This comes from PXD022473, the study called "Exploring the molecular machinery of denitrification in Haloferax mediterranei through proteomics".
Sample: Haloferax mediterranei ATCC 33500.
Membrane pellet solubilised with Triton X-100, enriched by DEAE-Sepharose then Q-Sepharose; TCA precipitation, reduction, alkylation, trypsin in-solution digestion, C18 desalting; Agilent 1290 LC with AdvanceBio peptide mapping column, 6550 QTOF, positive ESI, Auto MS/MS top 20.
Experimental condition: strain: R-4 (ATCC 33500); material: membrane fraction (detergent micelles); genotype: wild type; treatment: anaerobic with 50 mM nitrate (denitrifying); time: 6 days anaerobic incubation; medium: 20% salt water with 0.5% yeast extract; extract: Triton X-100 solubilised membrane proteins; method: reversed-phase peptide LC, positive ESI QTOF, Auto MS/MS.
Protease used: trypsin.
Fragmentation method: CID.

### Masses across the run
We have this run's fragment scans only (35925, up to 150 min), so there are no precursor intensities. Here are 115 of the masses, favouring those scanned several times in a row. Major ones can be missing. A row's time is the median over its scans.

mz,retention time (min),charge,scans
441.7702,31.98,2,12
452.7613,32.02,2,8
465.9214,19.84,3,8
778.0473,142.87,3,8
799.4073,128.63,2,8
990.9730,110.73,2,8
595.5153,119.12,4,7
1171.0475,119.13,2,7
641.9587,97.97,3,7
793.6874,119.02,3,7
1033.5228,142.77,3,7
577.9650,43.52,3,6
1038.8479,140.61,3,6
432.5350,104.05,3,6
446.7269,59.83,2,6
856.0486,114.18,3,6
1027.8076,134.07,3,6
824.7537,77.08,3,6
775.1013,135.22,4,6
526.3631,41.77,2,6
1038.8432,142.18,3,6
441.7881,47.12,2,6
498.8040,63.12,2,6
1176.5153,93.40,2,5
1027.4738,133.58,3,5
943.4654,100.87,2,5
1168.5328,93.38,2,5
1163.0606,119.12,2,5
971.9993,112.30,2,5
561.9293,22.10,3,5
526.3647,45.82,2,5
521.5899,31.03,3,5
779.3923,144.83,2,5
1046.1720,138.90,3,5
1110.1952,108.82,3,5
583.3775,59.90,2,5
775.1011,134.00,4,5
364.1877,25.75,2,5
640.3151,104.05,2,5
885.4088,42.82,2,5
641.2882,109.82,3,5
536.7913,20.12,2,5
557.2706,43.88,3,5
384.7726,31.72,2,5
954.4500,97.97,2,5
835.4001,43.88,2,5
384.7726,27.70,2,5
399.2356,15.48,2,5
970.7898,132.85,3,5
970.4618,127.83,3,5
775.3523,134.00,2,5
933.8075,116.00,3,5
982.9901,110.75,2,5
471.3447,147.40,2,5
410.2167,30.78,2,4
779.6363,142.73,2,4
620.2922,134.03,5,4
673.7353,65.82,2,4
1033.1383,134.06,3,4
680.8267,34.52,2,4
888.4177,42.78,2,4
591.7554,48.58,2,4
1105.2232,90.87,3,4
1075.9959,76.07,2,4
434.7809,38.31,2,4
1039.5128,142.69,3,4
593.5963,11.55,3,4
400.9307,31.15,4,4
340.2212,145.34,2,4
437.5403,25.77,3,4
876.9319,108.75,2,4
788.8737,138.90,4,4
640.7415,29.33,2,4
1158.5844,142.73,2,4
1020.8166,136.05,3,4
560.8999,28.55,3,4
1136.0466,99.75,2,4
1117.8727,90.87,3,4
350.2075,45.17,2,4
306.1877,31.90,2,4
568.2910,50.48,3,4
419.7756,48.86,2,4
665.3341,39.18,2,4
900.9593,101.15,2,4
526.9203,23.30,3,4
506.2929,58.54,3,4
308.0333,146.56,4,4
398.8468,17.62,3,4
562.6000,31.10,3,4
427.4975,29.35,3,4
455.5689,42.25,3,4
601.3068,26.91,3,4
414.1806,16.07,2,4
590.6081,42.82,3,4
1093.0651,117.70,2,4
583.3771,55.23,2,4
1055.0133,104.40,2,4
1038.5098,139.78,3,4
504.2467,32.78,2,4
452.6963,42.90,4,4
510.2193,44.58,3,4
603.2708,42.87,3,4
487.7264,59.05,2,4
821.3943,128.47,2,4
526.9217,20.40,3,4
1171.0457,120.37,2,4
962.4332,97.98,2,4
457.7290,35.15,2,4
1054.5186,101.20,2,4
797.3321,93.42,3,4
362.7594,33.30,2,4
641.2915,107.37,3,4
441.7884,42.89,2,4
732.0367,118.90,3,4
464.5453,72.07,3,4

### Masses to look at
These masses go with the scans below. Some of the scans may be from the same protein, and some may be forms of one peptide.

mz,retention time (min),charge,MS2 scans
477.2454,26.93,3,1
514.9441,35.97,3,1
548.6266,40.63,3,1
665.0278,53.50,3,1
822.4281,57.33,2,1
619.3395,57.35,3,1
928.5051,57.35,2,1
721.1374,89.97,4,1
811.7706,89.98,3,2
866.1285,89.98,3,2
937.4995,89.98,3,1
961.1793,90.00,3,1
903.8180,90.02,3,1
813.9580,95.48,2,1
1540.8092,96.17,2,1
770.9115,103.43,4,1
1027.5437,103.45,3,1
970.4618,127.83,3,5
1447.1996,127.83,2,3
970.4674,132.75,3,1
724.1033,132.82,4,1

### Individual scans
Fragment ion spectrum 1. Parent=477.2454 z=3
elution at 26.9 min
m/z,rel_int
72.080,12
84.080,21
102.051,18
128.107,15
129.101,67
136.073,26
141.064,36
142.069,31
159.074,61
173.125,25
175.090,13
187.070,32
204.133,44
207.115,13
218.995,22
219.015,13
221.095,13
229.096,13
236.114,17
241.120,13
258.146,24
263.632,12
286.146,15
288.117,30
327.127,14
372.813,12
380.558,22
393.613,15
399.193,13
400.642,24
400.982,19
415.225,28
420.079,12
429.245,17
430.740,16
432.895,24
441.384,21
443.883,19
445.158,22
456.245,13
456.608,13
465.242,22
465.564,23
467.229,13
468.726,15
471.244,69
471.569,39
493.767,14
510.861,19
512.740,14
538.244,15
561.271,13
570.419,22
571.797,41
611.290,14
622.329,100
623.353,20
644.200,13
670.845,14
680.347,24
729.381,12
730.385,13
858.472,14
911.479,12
Best hit: ADTGVEKPADLEGK - fair, 70%
Source protein: C4-dicarboxylate ABC transporter substrate-binding protein (imp, I3R8S8), if the peptide is right
Interpreted peaks:
mz,ion
72.080,imm. V
84.080,imm. K-NH3
129.101,y1-H2O
159.074,a2
187.070,b2
204.133,y2
258.146,TGV internal
288.117,b3
327.127,b4-H2O
429.245,y8++
471.244,prec-H2O+++
471.569,prec-NH3+++
493.767,y9++
571.797,y11++
622.329,y12++
670.845,y13-H2O++
729.381,y7

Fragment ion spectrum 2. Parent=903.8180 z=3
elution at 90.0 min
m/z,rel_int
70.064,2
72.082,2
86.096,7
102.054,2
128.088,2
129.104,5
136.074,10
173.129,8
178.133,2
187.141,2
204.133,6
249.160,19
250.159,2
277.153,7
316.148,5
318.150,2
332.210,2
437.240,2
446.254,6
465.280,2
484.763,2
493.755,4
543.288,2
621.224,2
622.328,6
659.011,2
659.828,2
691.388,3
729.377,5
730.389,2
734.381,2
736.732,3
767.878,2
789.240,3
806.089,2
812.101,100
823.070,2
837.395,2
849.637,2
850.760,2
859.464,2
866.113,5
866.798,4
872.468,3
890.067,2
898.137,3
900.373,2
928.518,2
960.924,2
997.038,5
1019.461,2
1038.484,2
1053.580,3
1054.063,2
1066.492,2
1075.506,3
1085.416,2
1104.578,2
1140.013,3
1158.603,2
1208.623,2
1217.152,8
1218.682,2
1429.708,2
Best hit: LYPETIHIVTLADTGVEKPADLEGK - good, 90%
Source protein: C4-dicarboxylate ABC transporter substrate-binding protein (imp, I3R8S8)
Interpreted peaks:
mz,ion
70.064,imm. P
72.082,imm. V
86.096,imm. L/I
102.054,imm. E
136.074,imm. Y
204.133,y2
249.160,a2
277.153,b2
316.148,y3-NH3
446.254,y4
465.280,TIHI internal
484.763,y9-H2O++
493.755,y9++
543.288,y10++
622.328,y12++
729.377,y7
866.113,y24+++
898.137,prec-NH3+++
928.518,y18++
997.038,y19++
1053.580,y20++
1208.623,y23-NH3++
1217.152,y23++
1429.708,y14

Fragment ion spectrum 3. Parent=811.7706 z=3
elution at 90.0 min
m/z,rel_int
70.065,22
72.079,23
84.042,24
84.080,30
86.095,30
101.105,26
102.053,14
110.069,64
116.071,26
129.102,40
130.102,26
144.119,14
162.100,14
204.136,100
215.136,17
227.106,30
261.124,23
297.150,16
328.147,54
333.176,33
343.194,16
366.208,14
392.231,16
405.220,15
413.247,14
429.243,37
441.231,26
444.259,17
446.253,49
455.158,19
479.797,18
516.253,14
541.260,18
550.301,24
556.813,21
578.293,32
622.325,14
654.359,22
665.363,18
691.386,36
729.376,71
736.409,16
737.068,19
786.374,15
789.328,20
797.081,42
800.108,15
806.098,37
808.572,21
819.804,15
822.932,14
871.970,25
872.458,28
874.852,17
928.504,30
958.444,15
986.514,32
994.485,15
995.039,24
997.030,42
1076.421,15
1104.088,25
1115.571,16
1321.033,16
Relative to scan 2, the neutral mass is about 276.14 Da lighter. Recurring here: that scan's y2, y4, y7, y12++, y18++ and y19++.
Best hit: PETIHIVTLADTGVEKPADLEGK - firm, 99%
Source protein: C4-dicarboxylate ABC transporter substrate-binding protein (imp, I3R8S8)
Interpreted peaks:
mz,ion
70.065,imm. P
72.079,imm. V
84.080,imm. K-NH3
86.095,imm. L/I
102.053,imm. E
110.069,imm. H
129.102,y1-H2O
204.136,y2
227.106,b2
328.147,b3
333.176,y3
429.243,y8++
441.231,b4
446.253,y4
550.301,a5
578.293,b5
622.325,y12++
691.386,b6
729.376,y7
806.098,prec-NH3+++
871.970,y17++
928.504,y18++
986.514,y9
997.030,y19++
1104.088,y21++
1115.571,b21++

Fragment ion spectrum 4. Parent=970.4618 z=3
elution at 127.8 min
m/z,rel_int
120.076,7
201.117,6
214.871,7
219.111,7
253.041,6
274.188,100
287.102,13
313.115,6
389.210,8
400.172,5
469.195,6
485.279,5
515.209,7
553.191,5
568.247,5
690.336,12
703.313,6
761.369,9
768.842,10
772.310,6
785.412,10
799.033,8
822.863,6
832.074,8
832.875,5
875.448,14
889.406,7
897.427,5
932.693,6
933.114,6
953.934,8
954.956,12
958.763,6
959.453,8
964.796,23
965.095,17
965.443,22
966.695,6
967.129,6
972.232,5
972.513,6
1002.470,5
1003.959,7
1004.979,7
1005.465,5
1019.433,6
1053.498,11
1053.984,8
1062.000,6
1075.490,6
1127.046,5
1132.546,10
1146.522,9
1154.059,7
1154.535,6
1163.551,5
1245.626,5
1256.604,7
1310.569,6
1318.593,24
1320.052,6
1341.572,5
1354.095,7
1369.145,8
Best hit: none found

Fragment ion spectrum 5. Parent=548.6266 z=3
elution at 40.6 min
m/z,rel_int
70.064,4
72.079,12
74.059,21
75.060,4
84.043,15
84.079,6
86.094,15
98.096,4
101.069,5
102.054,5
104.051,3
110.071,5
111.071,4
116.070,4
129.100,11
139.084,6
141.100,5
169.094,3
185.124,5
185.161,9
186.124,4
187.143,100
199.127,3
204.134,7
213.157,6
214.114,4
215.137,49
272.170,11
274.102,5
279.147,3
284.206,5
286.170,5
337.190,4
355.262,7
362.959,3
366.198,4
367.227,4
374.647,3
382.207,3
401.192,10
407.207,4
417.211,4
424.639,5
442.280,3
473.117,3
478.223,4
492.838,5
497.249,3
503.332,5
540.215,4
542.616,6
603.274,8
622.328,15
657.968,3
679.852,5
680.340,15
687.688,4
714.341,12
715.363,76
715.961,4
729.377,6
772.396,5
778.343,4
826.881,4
Best hit: TLADTGVEKPADLEGK - speculative, 35%
Source protein: C4-dicarboxylate ABC transporter substrate-binding protein (imp, I3R8S8), if the peptide is right
Interpreted peaks:
mz,ion
70.064,imm. P
72.079,imm. V
74.059,y1++
84.043,imm. E-H2O
86.094,imm. L/I
102.054,imm. E
186.124,y2-H2O
187.143,a2
204.134,y2
215.137,b2
274.102,DTG internal
286.170,b3
542.616,prec-H2O+++
622.328,y12++
679.852,y13++
715.363,y14++
729.377,y7

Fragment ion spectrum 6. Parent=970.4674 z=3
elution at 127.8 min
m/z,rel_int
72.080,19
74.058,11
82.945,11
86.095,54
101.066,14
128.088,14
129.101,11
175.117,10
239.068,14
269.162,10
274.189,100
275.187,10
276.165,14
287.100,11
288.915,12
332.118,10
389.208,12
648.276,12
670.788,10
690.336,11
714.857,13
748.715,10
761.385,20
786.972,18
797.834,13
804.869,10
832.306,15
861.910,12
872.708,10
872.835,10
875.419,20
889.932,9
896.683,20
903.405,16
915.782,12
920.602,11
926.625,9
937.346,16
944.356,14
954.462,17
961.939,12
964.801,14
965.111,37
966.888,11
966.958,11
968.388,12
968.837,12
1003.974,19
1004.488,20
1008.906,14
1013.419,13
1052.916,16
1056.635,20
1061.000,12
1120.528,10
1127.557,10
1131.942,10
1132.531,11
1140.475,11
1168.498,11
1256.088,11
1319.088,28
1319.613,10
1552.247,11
Best hit: NGDIDAAFVVGGWPVGAIEELAATEDVR plus a potassium ion in place of a proton (+37.956 Da), site not determined - tentative, 40%
Source protein: C4-dicarboxylate ABC transporter substrate-binding protein (imp, I3R8S8), if the peptide is right
Interpreted peaks:
mz,ion
72.080,imm. V
74.058,imm. T
86.095,imm. L/I
175.117,y1
274.189,y2
287.100,b3
389.208,y3
690.336,y6
761.385,y7
875.419,a9
903.405,b9
954.462,y18++
964.801,prec-NH3+++
1003.974,y19++

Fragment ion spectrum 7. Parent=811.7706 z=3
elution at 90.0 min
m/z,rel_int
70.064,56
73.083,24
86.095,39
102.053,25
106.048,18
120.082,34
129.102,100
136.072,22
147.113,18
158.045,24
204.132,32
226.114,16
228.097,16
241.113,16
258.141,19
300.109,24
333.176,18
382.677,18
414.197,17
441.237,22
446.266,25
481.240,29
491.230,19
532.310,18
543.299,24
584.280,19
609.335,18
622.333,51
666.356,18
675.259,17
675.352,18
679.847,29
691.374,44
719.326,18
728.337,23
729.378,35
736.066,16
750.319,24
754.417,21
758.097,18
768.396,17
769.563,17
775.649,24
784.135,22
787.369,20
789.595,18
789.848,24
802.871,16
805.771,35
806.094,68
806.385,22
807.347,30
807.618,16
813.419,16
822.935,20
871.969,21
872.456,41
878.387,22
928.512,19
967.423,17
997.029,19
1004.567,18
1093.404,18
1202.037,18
The same precursor as scan 3 and at about the same time. Recurring here: scan 3's b6, y2, y3, y7, y12++, y17++, y18++ and y19++.
Best hit: PETIHIVTLADTGVEKPADLEGK - firm, 99%
Source protein: C4-dicarboxylate ABC transporter substrate-binding protein (imp, I3R8S8)
Interpreted peaks:
mz,ion
70.064,imm. P
86.095,imm. L/I
129.102,y1-H2O
147.113,y1
204.132,y2
333.176,y3
441.237,b4
446.266,y4
481.240,ETIH internal
543.299,y10++
622.333,y12++
679.847,y13++
691.374,b6
729.378,y7
805.771,prec-H2O+++
806.094,prec-NH3+++
813.419,y16-H2O++
871.969,y17++
928.512,y18++
997.029,y19++
1004.567,b9

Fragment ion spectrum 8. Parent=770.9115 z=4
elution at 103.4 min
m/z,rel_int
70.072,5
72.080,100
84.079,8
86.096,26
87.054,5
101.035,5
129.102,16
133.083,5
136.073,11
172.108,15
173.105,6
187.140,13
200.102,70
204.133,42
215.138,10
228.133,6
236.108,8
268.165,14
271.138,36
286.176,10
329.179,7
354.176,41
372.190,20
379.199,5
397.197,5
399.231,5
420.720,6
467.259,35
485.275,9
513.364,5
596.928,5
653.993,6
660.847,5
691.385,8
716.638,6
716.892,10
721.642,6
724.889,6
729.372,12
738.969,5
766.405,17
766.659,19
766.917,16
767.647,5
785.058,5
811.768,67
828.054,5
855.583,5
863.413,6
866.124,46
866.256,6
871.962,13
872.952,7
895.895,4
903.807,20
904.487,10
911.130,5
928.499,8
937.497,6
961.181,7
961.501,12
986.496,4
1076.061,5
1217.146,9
Best hit: (+43.01)-GVATLYPETIHIVTLADTGVEKPADLEGK - speculative, 35%
Source protein: C4-dicarboxylate ABC transporter substrate-binding protein (imp, I3R8S8), if the peptide is right
Interpreted peaks:
mz,ion
72.080,imm. V
86.096,imm. L/I
101.035,b1
129.102,y1-H2O
136.073,imm. Y
172.108,a2
200.102,b2
204.133,y2
215.138,TL internal
268.165,ATL-H2O internal
271.138,b3
286.176,ATL internal
354.176,b4-H2O
372.190,b4
420.720,y8-NH3++
467.259,b5-H2O
485.275,b5
660.847,b12-H2O++
729.372,y7
766.405,prec-H2O++++
766.659,prec-NH3++++
766.917,prec-NH3++++ M+1
811.768,y23+++
866.124,y24+++
871.962,y17++
903.807,y25+++
928.499,y18++
937.497,y26+++
961.181,y27+++
986.496,y9
1217.146,y23++

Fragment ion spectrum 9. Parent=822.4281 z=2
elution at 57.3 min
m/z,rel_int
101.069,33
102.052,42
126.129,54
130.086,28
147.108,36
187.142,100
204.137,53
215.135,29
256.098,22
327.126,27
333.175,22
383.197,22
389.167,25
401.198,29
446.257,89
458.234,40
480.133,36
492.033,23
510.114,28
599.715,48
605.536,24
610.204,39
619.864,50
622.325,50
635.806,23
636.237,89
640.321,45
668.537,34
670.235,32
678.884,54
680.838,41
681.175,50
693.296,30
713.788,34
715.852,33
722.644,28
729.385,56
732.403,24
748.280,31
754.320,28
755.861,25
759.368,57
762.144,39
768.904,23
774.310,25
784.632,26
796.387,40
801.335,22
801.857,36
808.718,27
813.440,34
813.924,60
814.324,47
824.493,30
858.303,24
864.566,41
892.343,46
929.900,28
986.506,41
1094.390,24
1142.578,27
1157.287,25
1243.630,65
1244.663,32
Against scan 3, this peptide measures about 789.45 Da lighter. Recurring here: scan 3's y2, y3, y4, y7, y9 and y12++.
Best hit: TLADTGVEKPADLEGK - fair, 75%
Source protein: C4-dicarboxylate ABC transporter substrate-binding protein (imp, I3R8S8), if the peptide is right
Interpreted peaks:
mz,ion
130.086,y1-NH3
187.142,a2
204.137,y2
215.135,b2
333.175,y3
383.197,b4-H2O
401.198,b4
446.257,y4
458.234,b9++
622.325,y12++
640.321,b7-H2O
729.385,y7
813.924,prec-NH3++
986.506,y9
1142.578,y11
1243.630,y12

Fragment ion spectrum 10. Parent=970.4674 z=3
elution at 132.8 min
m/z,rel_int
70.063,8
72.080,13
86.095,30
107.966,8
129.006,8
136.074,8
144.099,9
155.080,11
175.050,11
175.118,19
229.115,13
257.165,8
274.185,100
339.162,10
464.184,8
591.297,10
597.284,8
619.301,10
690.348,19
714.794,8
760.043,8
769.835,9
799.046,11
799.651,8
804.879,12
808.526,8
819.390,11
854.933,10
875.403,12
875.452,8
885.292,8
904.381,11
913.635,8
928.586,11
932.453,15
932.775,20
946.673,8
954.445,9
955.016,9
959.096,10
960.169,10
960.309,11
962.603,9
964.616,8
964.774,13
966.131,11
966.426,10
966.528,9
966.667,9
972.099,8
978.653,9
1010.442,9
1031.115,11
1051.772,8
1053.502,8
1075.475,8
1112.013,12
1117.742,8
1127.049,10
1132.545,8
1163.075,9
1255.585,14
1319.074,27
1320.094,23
Best hit: NGDIDAAFVVGGWPVGAIEELAATEDVR + a potassium ion in place of a proton (+37.956 Da) (site open) - tentative, 40%
Source protein: C4-dicarboxylate ABC transporter substrate-binding protein (imp, I3R8S8), if the peptide is right
Interpreted peaks:
mz,ion
70.063,imm. P
72.080,imm. V
86.095,imm. L/I
175.118,y1
257.165,y2-NH3
274.185,y2
619.301,y5
690.348,y6
954.445,y18++
964.774,prec-NH3+++
1053.502,y20++
1127.049,y21++
1255.585,y24++

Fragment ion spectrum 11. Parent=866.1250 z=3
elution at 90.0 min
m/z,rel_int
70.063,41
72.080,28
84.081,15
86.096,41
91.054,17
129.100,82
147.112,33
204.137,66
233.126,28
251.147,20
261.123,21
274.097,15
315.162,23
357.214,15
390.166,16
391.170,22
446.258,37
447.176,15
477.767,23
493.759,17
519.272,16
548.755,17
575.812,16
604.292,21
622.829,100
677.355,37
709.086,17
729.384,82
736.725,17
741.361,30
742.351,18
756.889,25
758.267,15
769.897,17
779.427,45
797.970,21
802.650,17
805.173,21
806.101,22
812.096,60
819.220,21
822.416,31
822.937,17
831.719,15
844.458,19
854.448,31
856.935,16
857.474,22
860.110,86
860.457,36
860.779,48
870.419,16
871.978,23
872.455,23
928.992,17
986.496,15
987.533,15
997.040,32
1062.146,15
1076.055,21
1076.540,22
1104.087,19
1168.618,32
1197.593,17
Against scan 2, this peptide measures about 113.08 Da lighter. Shared peaks include scan 2's y2, y4, y7, y9++ and y19++. Shifted by that mass, divided by the ion's charge: that scan's y18++ to 871.978 (y17++ here).
Best hit: YPETIHIVTLADTGVEKPADLEGK - firm, 99%
Source protein: C4-dicarboxylate ABC transporter substrate-binding protein (imp, I3R8S8)
Interpreted peaks:
mz,ion
70.063,imm. P
72.080,imm. V
84.081,imm. K-NH3
86.096,imm. L/I
147.112,y1
204.137,y2
233.126,a2
261.123,b2
315.162,y3-H2O
357.214,VEK internal
390.166,b3
446.258,y4
493.759,y9++
604.292,b5
677.355,b12++
729.384,y7
741.361,b6
822.416,y16++
854.448,b7
857.474,y8
860.110,prec-H2O+++
860.457,prec-NH3+++
871.978,y17++
986.496,y9
997.040,y19++
1076.055,b20++
1104.087,y21++
1168.618,y22++

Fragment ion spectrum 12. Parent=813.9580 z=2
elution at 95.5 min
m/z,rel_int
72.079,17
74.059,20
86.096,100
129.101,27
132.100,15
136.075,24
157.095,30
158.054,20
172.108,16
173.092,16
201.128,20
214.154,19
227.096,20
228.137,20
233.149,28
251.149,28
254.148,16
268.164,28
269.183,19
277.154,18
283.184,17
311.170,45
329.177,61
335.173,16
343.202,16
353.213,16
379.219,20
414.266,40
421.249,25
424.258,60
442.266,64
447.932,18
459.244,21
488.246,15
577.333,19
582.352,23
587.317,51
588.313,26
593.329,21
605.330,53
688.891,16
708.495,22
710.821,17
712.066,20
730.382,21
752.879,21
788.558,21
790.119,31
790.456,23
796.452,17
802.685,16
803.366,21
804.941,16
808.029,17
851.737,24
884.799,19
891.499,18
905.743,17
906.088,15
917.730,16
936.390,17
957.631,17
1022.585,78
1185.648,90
Best hit: GVATLYPETIHIVTL - firm, 99%
Source protein: C4-dicarboxylate ABC transporter substrate-binding protein (imp, I3R8S8)
Interpreted peaks:
mz,ion
72.079,imm. V
74.059,imm. T
86.096,imm. L/I
129.101,a2
132.100,y1
136.075,imm. Y
157.095,b2
173.092,AT internal
228.137,b3
233.149,y2
251.149,IH internal
277.154,LY internal
311.170,b4-H2O
329.177,b4
424.258,b5-H2O
442.266,b5
577.333,a6
582.352,y5
587.317,b6-H2O
593.329,y10++
605.330,b6
688.891,b13-H2O++
804.941,prec-H2O++
1022.585,y9
1185.648,y10

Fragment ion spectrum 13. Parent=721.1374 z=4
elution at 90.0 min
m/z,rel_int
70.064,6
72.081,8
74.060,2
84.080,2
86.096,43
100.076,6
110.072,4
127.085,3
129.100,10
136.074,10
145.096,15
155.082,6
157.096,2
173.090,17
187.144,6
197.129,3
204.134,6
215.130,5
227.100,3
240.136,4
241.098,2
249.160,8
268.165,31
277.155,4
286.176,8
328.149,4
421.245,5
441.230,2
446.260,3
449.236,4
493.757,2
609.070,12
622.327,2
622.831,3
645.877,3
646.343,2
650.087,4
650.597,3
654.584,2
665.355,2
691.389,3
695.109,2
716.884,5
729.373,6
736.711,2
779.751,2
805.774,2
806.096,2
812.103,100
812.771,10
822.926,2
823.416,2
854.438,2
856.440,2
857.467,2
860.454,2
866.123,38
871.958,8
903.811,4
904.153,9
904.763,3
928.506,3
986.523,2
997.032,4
Relative to scan 2, this peptide measures about 172.09 Da heavier. Recurring here: scan 2's y2, y4, y7, y9++, y12++, y18++, y19++ and y24+++. Moved by the same mass: that scan's b2 to 449.236 (b4 here).
Best hit: ATLYPETIHIVTLADTGVEKPADLEGK - firm, 99%
Source protein: C4-dicarboxylate ABC transporter substrate-binding protein (imp, I3R8S8)
Interpreted peaks:
mz,ion
70.064,imm. P
72.081,imm. V
74.060,y1++
84.080,imm. K-NH3
86.096,imm. L/I
110.072,imm. H
129.100,y1-H2O
136.074,imm. Y
145.096,a2
155.082,b2-H2O
157.096,GV internal
173.090,b2
204.134,y2
227.100,PE internal
249.160,LY-CO internal
268.165,b3-H2O
277.155,LY internal
286.176,b3
328.149,PET internal
421.245,a4
441.230,PETI internal
446.260,y4
449.236,b4
493.757,y9++
622.327,y12++
716.884,prec-NH3++++
729.373,y7
812.771,b23+++
857.467,y8
866.123,y24+++
871.958,y17++
903.811,y25+++
904.153,y25+++ M+1
928.506,y18++
986.523,y9
997.032,y19++

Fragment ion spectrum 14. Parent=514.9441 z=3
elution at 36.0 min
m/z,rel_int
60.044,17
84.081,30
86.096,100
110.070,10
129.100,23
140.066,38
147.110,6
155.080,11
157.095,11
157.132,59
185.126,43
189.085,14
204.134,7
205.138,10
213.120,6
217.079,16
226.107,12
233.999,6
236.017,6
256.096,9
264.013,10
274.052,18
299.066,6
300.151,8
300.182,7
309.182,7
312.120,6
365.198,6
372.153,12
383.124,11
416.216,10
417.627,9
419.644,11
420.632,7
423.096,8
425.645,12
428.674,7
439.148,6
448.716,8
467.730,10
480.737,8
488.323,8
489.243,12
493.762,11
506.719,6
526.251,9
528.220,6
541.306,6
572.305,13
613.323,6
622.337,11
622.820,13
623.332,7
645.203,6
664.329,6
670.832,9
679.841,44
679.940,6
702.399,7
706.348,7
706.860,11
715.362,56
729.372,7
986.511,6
Relative to scan 3, this peptide measures about 890.48 Da lighter. The peaks in common include scan 3's y2, y7, y9 and y12++.
Best hit: LADTGVEKPADLEGK - good, 90%
Source protein: C4-dicarboxylate ABC transporter substrate-binding protein (imp, I3R8S8)
Interpreted peaks:
mz,ion
84.081,imm. K-NH3
86.096,imm. L/I
147.110,y1
157.095,GV internal
157.132,a2
185.126,b2
204.134,y2
300.151,b3
365.198,y7++
493.762,y9++
526.251,PADLE internal
613.323,y12-H2O++
622.337,y12++
670.832,y13-H2O++
679.841,y13++
706.348,y14-H2O++
706.860,y14-NH3++
715.362,y14++
729.372,y7
986.511,y9

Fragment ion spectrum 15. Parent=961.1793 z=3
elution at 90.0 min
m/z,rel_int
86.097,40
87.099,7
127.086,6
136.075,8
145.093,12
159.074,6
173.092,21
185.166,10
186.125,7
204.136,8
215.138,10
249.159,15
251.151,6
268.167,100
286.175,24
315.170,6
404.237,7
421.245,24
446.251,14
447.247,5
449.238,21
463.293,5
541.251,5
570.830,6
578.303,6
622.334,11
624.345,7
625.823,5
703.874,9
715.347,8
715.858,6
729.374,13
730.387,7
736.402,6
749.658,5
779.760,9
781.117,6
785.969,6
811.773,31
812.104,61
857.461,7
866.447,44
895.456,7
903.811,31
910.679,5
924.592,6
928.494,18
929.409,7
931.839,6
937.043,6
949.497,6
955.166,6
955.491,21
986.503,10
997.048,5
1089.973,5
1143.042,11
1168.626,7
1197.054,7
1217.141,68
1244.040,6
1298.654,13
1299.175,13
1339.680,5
Same neutral mass as scan 13, in a different charge state and at about the same time. Recurring here: scan 13's y2, y7, y8, y9, y12++, y18++, y19++ and y25+++.
Best hit: ATLYPETIHIVTLADTGVEKPADLEGK - good, 90%
Source protein: C4-dicarboxylate ABC transporter substrate-binding protein (imp, I3R8S8)
Interpreted peaks:
mz,ion
86.097,imm. L/I
136.075,imm. Y
159.074,TG internal
173.092,b2
186.125,y2-H2O
204.136,y2
215.138,TL internal
251.151,IH internal
268.167,b3-H2O
286.175,b3
315.170,y3-H2O
421.245,a4
449.238,b4
622.334,y12++
729.374,y7
857.461,y8
903.811,y25+++
928.494,y18++
955.166,prec-H2O+++
955.491,prec-NH3+++
986.503,y9
997.048,y19++
1168.626,y22++
1217.141,y23++
1298.654,y24++
1339.680,b25++

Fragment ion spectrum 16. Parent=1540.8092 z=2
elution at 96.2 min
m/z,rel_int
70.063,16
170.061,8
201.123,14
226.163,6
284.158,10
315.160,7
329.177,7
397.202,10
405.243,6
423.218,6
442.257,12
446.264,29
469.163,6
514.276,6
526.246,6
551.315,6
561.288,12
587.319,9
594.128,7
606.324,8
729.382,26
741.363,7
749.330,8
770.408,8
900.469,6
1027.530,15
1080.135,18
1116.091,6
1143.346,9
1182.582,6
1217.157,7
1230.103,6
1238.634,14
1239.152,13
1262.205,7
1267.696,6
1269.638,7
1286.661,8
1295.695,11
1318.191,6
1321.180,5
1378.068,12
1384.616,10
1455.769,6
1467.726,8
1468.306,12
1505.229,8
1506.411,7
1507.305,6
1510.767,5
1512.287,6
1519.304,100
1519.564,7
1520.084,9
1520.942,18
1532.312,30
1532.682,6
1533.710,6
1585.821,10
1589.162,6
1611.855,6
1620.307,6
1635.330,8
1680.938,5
Best hit: unassigned

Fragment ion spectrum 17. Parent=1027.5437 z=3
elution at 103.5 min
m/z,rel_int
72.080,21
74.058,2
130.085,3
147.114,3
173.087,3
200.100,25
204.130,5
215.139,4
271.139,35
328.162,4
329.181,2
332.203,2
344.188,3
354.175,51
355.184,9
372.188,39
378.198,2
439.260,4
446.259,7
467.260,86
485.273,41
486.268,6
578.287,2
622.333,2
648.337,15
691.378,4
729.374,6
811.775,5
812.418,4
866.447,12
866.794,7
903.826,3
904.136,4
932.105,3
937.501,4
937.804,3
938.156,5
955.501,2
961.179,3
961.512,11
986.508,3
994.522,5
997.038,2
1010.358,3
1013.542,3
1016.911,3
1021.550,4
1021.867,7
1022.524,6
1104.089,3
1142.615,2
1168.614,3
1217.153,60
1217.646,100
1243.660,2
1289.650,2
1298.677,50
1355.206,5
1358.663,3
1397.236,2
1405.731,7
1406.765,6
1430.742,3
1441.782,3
Compared with scan 13, the neutral mass is about 199.09 Da heavier. Shared peaks include that scan's y2, y4, y7, y9, y12++ and y19++. Moved by the same mass: scan 13's b2 to 372.188 (b4 here), b3 to 485.273 (b5 here), b4 to 648.337 (b6 here).
Best hit: (+43.01)-GVATLYPETIHIVTLADTGVEKPADLEGK - good, 90%
Source protein: C4-dicarboxylate ABC transporter substrate-binding protein (imp, I3R8S8)
Interpreted peaks:
mz,ion
72.080,imm. V
130.085,y1-NH3
147.114,y1
200.100,b2
204.130,y2
215.139,TL internal
271.139,b3
354.175,b4-H2O
372.188,b4
378.198,TLY internal
446.259,y4
467.260,b5-H2O
485.273,b5
578.287,PETIH internal
622.333,y12++
648.337,b6
691.378,PETIHI internal
729.374,y7
937.501,y26+++
961.179,y27+++
986.508,y9
997.038,y19++
1021.550,prec-H2O+++
1021.867,prec-NH3+++
1104.089,y21++
1142.615,y11
1168.614,y22++
1217.153,y23++
1217.646,y23++ M+1
1243.660,y12
1289.650,y24-H2O++
1298.677,y24++
1355.206,y25++
1358.663,y13
1397.236,y26-NH3++
1405.731,y26++
1430.742,b27-NH3++

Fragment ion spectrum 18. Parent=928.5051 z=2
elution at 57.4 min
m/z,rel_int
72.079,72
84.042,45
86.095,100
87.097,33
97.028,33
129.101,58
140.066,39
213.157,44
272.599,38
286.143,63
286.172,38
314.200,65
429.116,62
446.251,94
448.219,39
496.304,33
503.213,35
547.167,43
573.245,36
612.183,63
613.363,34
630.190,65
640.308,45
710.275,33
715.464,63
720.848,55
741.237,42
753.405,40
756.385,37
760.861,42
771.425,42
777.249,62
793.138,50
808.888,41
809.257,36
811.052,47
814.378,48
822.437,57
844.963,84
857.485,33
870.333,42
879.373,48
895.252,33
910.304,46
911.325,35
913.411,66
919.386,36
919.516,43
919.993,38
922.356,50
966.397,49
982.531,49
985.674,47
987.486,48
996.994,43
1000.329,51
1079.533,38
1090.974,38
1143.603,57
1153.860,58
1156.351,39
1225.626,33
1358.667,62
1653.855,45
Best hit: no confident match

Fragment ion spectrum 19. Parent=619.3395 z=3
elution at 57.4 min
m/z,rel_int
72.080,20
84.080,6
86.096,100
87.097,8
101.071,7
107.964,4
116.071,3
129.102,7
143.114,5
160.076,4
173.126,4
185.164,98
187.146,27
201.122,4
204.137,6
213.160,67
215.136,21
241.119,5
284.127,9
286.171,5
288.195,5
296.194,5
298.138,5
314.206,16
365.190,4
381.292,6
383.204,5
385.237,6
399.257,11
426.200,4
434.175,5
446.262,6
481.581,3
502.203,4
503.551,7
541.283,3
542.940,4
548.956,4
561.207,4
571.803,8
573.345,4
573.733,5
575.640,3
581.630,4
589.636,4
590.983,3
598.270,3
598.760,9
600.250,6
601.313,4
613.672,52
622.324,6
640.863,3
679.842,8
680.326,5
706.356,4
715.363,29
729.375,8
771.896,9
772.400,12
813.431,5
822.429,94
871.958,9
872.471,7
Against scan 14, the neutral mass is about 313.19 Da heavier. The peaks in common include scan 14's y2, y7, y7++, y12++, y13++ and y14++.
Best hit: IVTLADTGVEKPADLEGK - firm, 99%
Source protein: C4-dicarboxylate ABC transporter substrate-binding protein (imp, I3R8S8)
Interpreted peaks:
mz,ion
72.080,imm. V
84.080,imm. K-NH3
86.096,imm. L/I
129.102,y1-H2O
173.126,VT-CO internal
185.164,a2
201.122,VT internal
204.137,y2
213.160,b2
215.136,TL internal
296.194,b3-H2O
314.206,b3
365.190,y7++
446.262,y4
571.803,y11++
613.672,prec-NH3+++
622.324,y12++
679.842,y13++
706.356,y14-H2O++
715.363,y14++
729.375,y7
771.896,y15++
772.400,y15++ M+1
813.431,y16-H2O++
822.429,y16++
871.958,y17++

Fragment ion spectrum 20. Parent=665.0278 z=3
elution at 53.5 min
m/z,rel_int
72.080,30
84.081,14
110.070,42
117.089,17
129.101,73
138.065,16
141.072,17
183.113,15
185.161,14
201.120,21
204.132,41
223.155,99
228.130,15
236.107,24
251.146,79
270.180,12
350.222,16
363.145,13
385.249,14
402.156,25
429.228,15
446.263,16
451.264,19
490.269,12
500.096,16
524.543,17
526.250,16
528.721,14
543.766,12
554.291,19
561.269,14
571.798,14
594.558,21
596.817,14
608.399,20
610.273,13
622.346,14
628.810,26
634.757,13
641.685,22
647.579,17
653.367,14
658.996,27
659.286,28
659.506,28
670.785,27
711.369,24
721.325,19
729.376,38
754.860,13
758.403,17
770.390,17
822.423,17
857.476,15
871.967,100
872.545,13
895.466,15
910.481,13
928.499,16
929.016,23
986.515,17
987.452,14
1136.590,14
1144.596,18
Against scan 19, this peptide measures about 137.06 Da heavier. The peaks in common include scan 19's y2, y4, y7, y11++, y16++ and y17++. Shifted by that mass: scan 19's b2 to 350.222 (b3 here), b3 to 451.264 (b4 here).
Best hit: HIVTLADTGVEKPADLEGK - firm, 99%
Source protein: C4-dicarboxylate ABC transporter substrate-binding protein (imp, I3R8S8)
Interpreted peaks:
mz,ion
72.080,imm. V
84.081,imm. K-NH3
110.070,imm. H
129.101,y1-H2O
204.132,y2
223.155,a2
251.146,b2
350.222,b3
429.228,y4-NH3
446.263,y4
451.264,b4
526.250,PADLE internal
571.798,y11++
711.369,y7-H2O
729.376,y7
822.423,y16++
857.476,y8
871.967,y17++
895.466,b17++
928.499,y18++
986.515,y9
1136.590,b11

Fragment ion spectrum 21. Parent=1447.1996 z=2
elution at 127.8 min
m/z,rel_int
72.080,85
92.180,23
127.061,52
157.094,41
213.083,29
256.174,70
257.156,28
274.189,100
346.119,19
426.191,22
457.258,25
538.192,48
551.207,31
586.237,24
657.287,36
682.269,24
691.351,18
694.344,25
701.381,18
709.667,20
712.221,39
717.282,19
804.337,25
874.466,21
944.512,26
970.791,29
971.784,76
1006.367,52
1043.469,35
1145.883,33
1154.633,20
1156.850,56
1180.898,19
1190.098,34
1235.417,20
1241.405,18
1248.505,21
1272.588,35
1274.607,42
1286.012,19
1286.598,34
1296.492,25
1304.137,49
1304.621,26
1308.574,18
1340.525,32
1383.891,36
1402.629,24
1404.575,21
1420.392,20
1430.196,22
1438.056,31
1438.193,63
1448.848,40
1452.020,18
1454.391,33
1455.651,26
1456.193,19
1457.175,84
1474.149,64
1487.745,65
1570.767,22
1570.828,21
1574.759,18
Best hit: NGDIDAAFVVGGWPVGAIEELAATEDVR with a sodium ion in place of a proton (+21.982 Da); the site is not settled - tentative, 40%
Source protein: C4-dicarboxylate ABC transporter substrate-binding protein (imp, I3R8S8), if the peptide is right
Interpreted peaks:
mz,ion
72.080,imm. V
256.174,y2-H2O
257.156,y2-NH3
274.189,y2
586.237,b6
657.287,b7
804.337,b8
874.466,y8
1190.098,y23++
1304.137,y25++
1438.193,prec-H2O++
1574.759,y15-NH3

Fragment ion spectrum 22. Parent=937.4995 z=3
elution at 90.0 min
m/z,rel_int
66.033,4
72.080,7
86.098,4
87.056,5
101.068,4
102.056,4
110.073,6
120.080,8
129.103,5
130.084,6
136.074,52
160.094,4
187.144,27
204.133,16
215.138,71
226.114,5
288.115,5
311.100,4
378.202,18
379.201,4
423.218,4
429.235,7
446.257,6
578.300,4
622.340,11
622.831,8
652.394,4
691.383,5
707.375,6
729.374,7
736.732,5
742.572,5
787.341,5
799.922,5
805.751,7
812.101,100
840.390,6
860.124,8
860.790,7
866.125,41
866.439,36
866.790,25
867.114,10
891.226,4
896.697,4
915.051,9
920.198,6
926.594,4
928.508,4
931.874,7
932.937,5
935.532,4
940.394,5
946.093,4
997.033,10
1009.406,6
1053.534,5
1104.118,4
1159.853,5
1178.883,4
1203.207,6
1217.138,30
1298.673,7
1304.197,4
Compared with scan 15, this peptide measures about 71.04 Da lighter. The peaks in common include that scan's y2, y7, y12++, y18++, y19++, y23++ and y24++. Shifted by that mass: that scan's b3 to 215.138 (b2 here), b4 to 378.202 (b3 here).
Best hit: TLYPETIHIVTLADTGVEKPADLEGK - good, 90%
Source protein: C4-dicarboxylate ABC transporter substrate-binding protein (imp, I3R8S8)
Interpreted peaks:
mz,ion
72.080,imm. V
86.098,imm. L/I
102.056,imm. E
110.073,imm. H
129.103,y1-H2O
130.084,y1-NH3
136.074,imm. Y
187.144,a2
204.133,y2
215.138,b2
288.115,ADT internal
378.202,b3
429.235,y8++
446.257,y4
622.340,y12++
691.383,b12++
729.374,y7
928.508,y18++
997.033,y19++
1104.118,y21++
1217.138,y23++
1298.673,y24++
1304.197,b24++

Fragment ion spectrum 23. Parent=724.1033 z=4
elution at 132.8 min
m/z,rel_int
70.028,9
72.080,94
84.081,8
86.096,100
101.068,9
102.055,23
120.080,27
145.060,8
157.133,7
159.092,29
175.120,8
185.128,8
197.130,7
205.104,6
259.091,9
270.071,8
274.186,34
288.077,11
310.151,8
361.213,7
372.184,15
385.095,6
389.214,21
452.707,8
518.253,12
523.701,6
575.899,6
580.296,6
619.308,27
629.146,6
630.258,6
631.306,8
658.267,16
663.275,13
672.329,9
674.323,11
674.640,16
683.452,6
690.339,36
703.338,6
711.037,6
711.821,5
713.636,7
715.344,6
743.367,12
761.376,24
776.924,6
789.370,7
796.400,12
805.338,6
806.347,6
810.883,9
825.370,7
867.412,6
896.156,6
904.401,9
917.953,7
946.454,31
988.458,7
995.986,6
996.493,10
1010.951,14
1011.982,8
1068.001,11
Best hit: NGDIDAAFVVGGWPVGAIEELAATEDVR and a sodium ion in place of a proton (+21.982 Da), position not fixed by the fragments - tentative, 40%
Source protein: C4-dicarboxylate ABC transporter substrate-binding protein (imp, I3R8S8), if the peptide is right
Interpreted peaks:
mz,ion
72.080,imm. V
86.096,imm. L/I
102.055,imm. E
120.080,imm. F
157.133,AI-CO internal
159.092,imm. W
175.120,y1
185.128,AI internal
270.071,b3-NH3
274.186,y2
310.151,y5++
372.184,y3-NH3
389.214,y3
518.253,y4
619.308,y5
672.329,y6-H2O
690.339,y6
743.367,y7-H2O
761.376,y7
796.400,y15++
917.953,y17++
946.454,y18++
995.986,y19++
996.493,y19++ M+1

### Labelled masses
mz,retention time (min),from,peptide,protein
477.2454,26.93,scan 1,ADTGVEKPADLEGK (uncertain),"imp, if the peptide is right"
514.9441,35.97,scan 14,LADTGVEKPADLEGK,imp
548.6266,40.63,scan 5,TLADTGVEKPADLEGK (only a guess),"imp, if the peptide is right"
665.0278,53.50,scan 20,HIVTLADTGVEKPADLEGK,imp
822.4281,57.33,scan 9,TLADTGVEKPADLEGK (uncertain),"imp, if the peptide is right"
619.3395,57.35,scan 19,IVTLADTGVEKPADLEGK,imp
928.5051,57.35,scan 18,not assigned,-
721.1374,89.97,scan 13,ATLYPETIHIVTLADTGVEKPADLEGK,imp
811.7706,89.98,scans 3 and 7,PETIHIVTLADTGVEKPADLEGK,imp
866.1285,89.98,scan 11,YPETIHIVTLADTGVEKPADLEGK,imp
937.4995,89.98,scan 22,TLYPETIHIVTLADTGVEKPADLEGK,imp
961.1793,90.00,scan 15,ATLYPETIHIVTLADTGVEKPADLEGK,imp
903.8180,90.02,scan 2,LYPETIHIVTLADTGVEKPADLEGK,imp
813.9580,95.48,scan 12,GVATLYPETIHIVTL,imp
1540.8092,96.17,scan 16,not assigned,-
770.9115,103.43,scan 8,(+43.01)-GVATLYPETIHIVTLADTGVEKPADLEGK (only a guess),"imp, if the peptide is right"
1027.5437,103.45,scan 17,(+43.01)-GVATLYPETIHIVTLADTGVEKPADLEGK,imp
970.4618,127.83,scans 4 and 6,"NGDIDAAFVVGGWPVGAIEELAATEDVR, carrying a potassium ion in place of a proton (+37.956 Da) at an undetermined site (only a guess)","imp, if the peptide is right"
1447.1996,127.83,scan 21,"NGDIDAAFVVGGWPVGAIEELAATEDVR, carrying a sodium ion in place of a proton (+21.982 Da) at an undetermined site (only a guess)","imp, if the peptide is right"
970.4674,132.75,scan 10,"NGDIDAAFVVGGWPVGAIEELAATEDVR and a potassium ion in place of a proton (+37.956 Da), position not fixed by the fragments (only a guess)","imp, if the peptide is right"
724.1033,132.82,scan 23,NGDIDAAFVVGGWPVGAIEELAATEDVR + a sodium ion in place of a proton (+21.982 Da) (site open) (only a guess),"imp, if the peptide is right"

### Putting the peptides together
- Scans 2, 3, 7, 11, 12, 13, 14, 15, 17, 19, 20 and 22: 10 peptides of C4-dicarboxylate ABC transporter substrate-binding protein (imp, I3R8S8). These scans cover residues 140-168 of its 336 residues. Scans 1, 5, 6, 8, 9, 10, 21 and 23 may belong here too.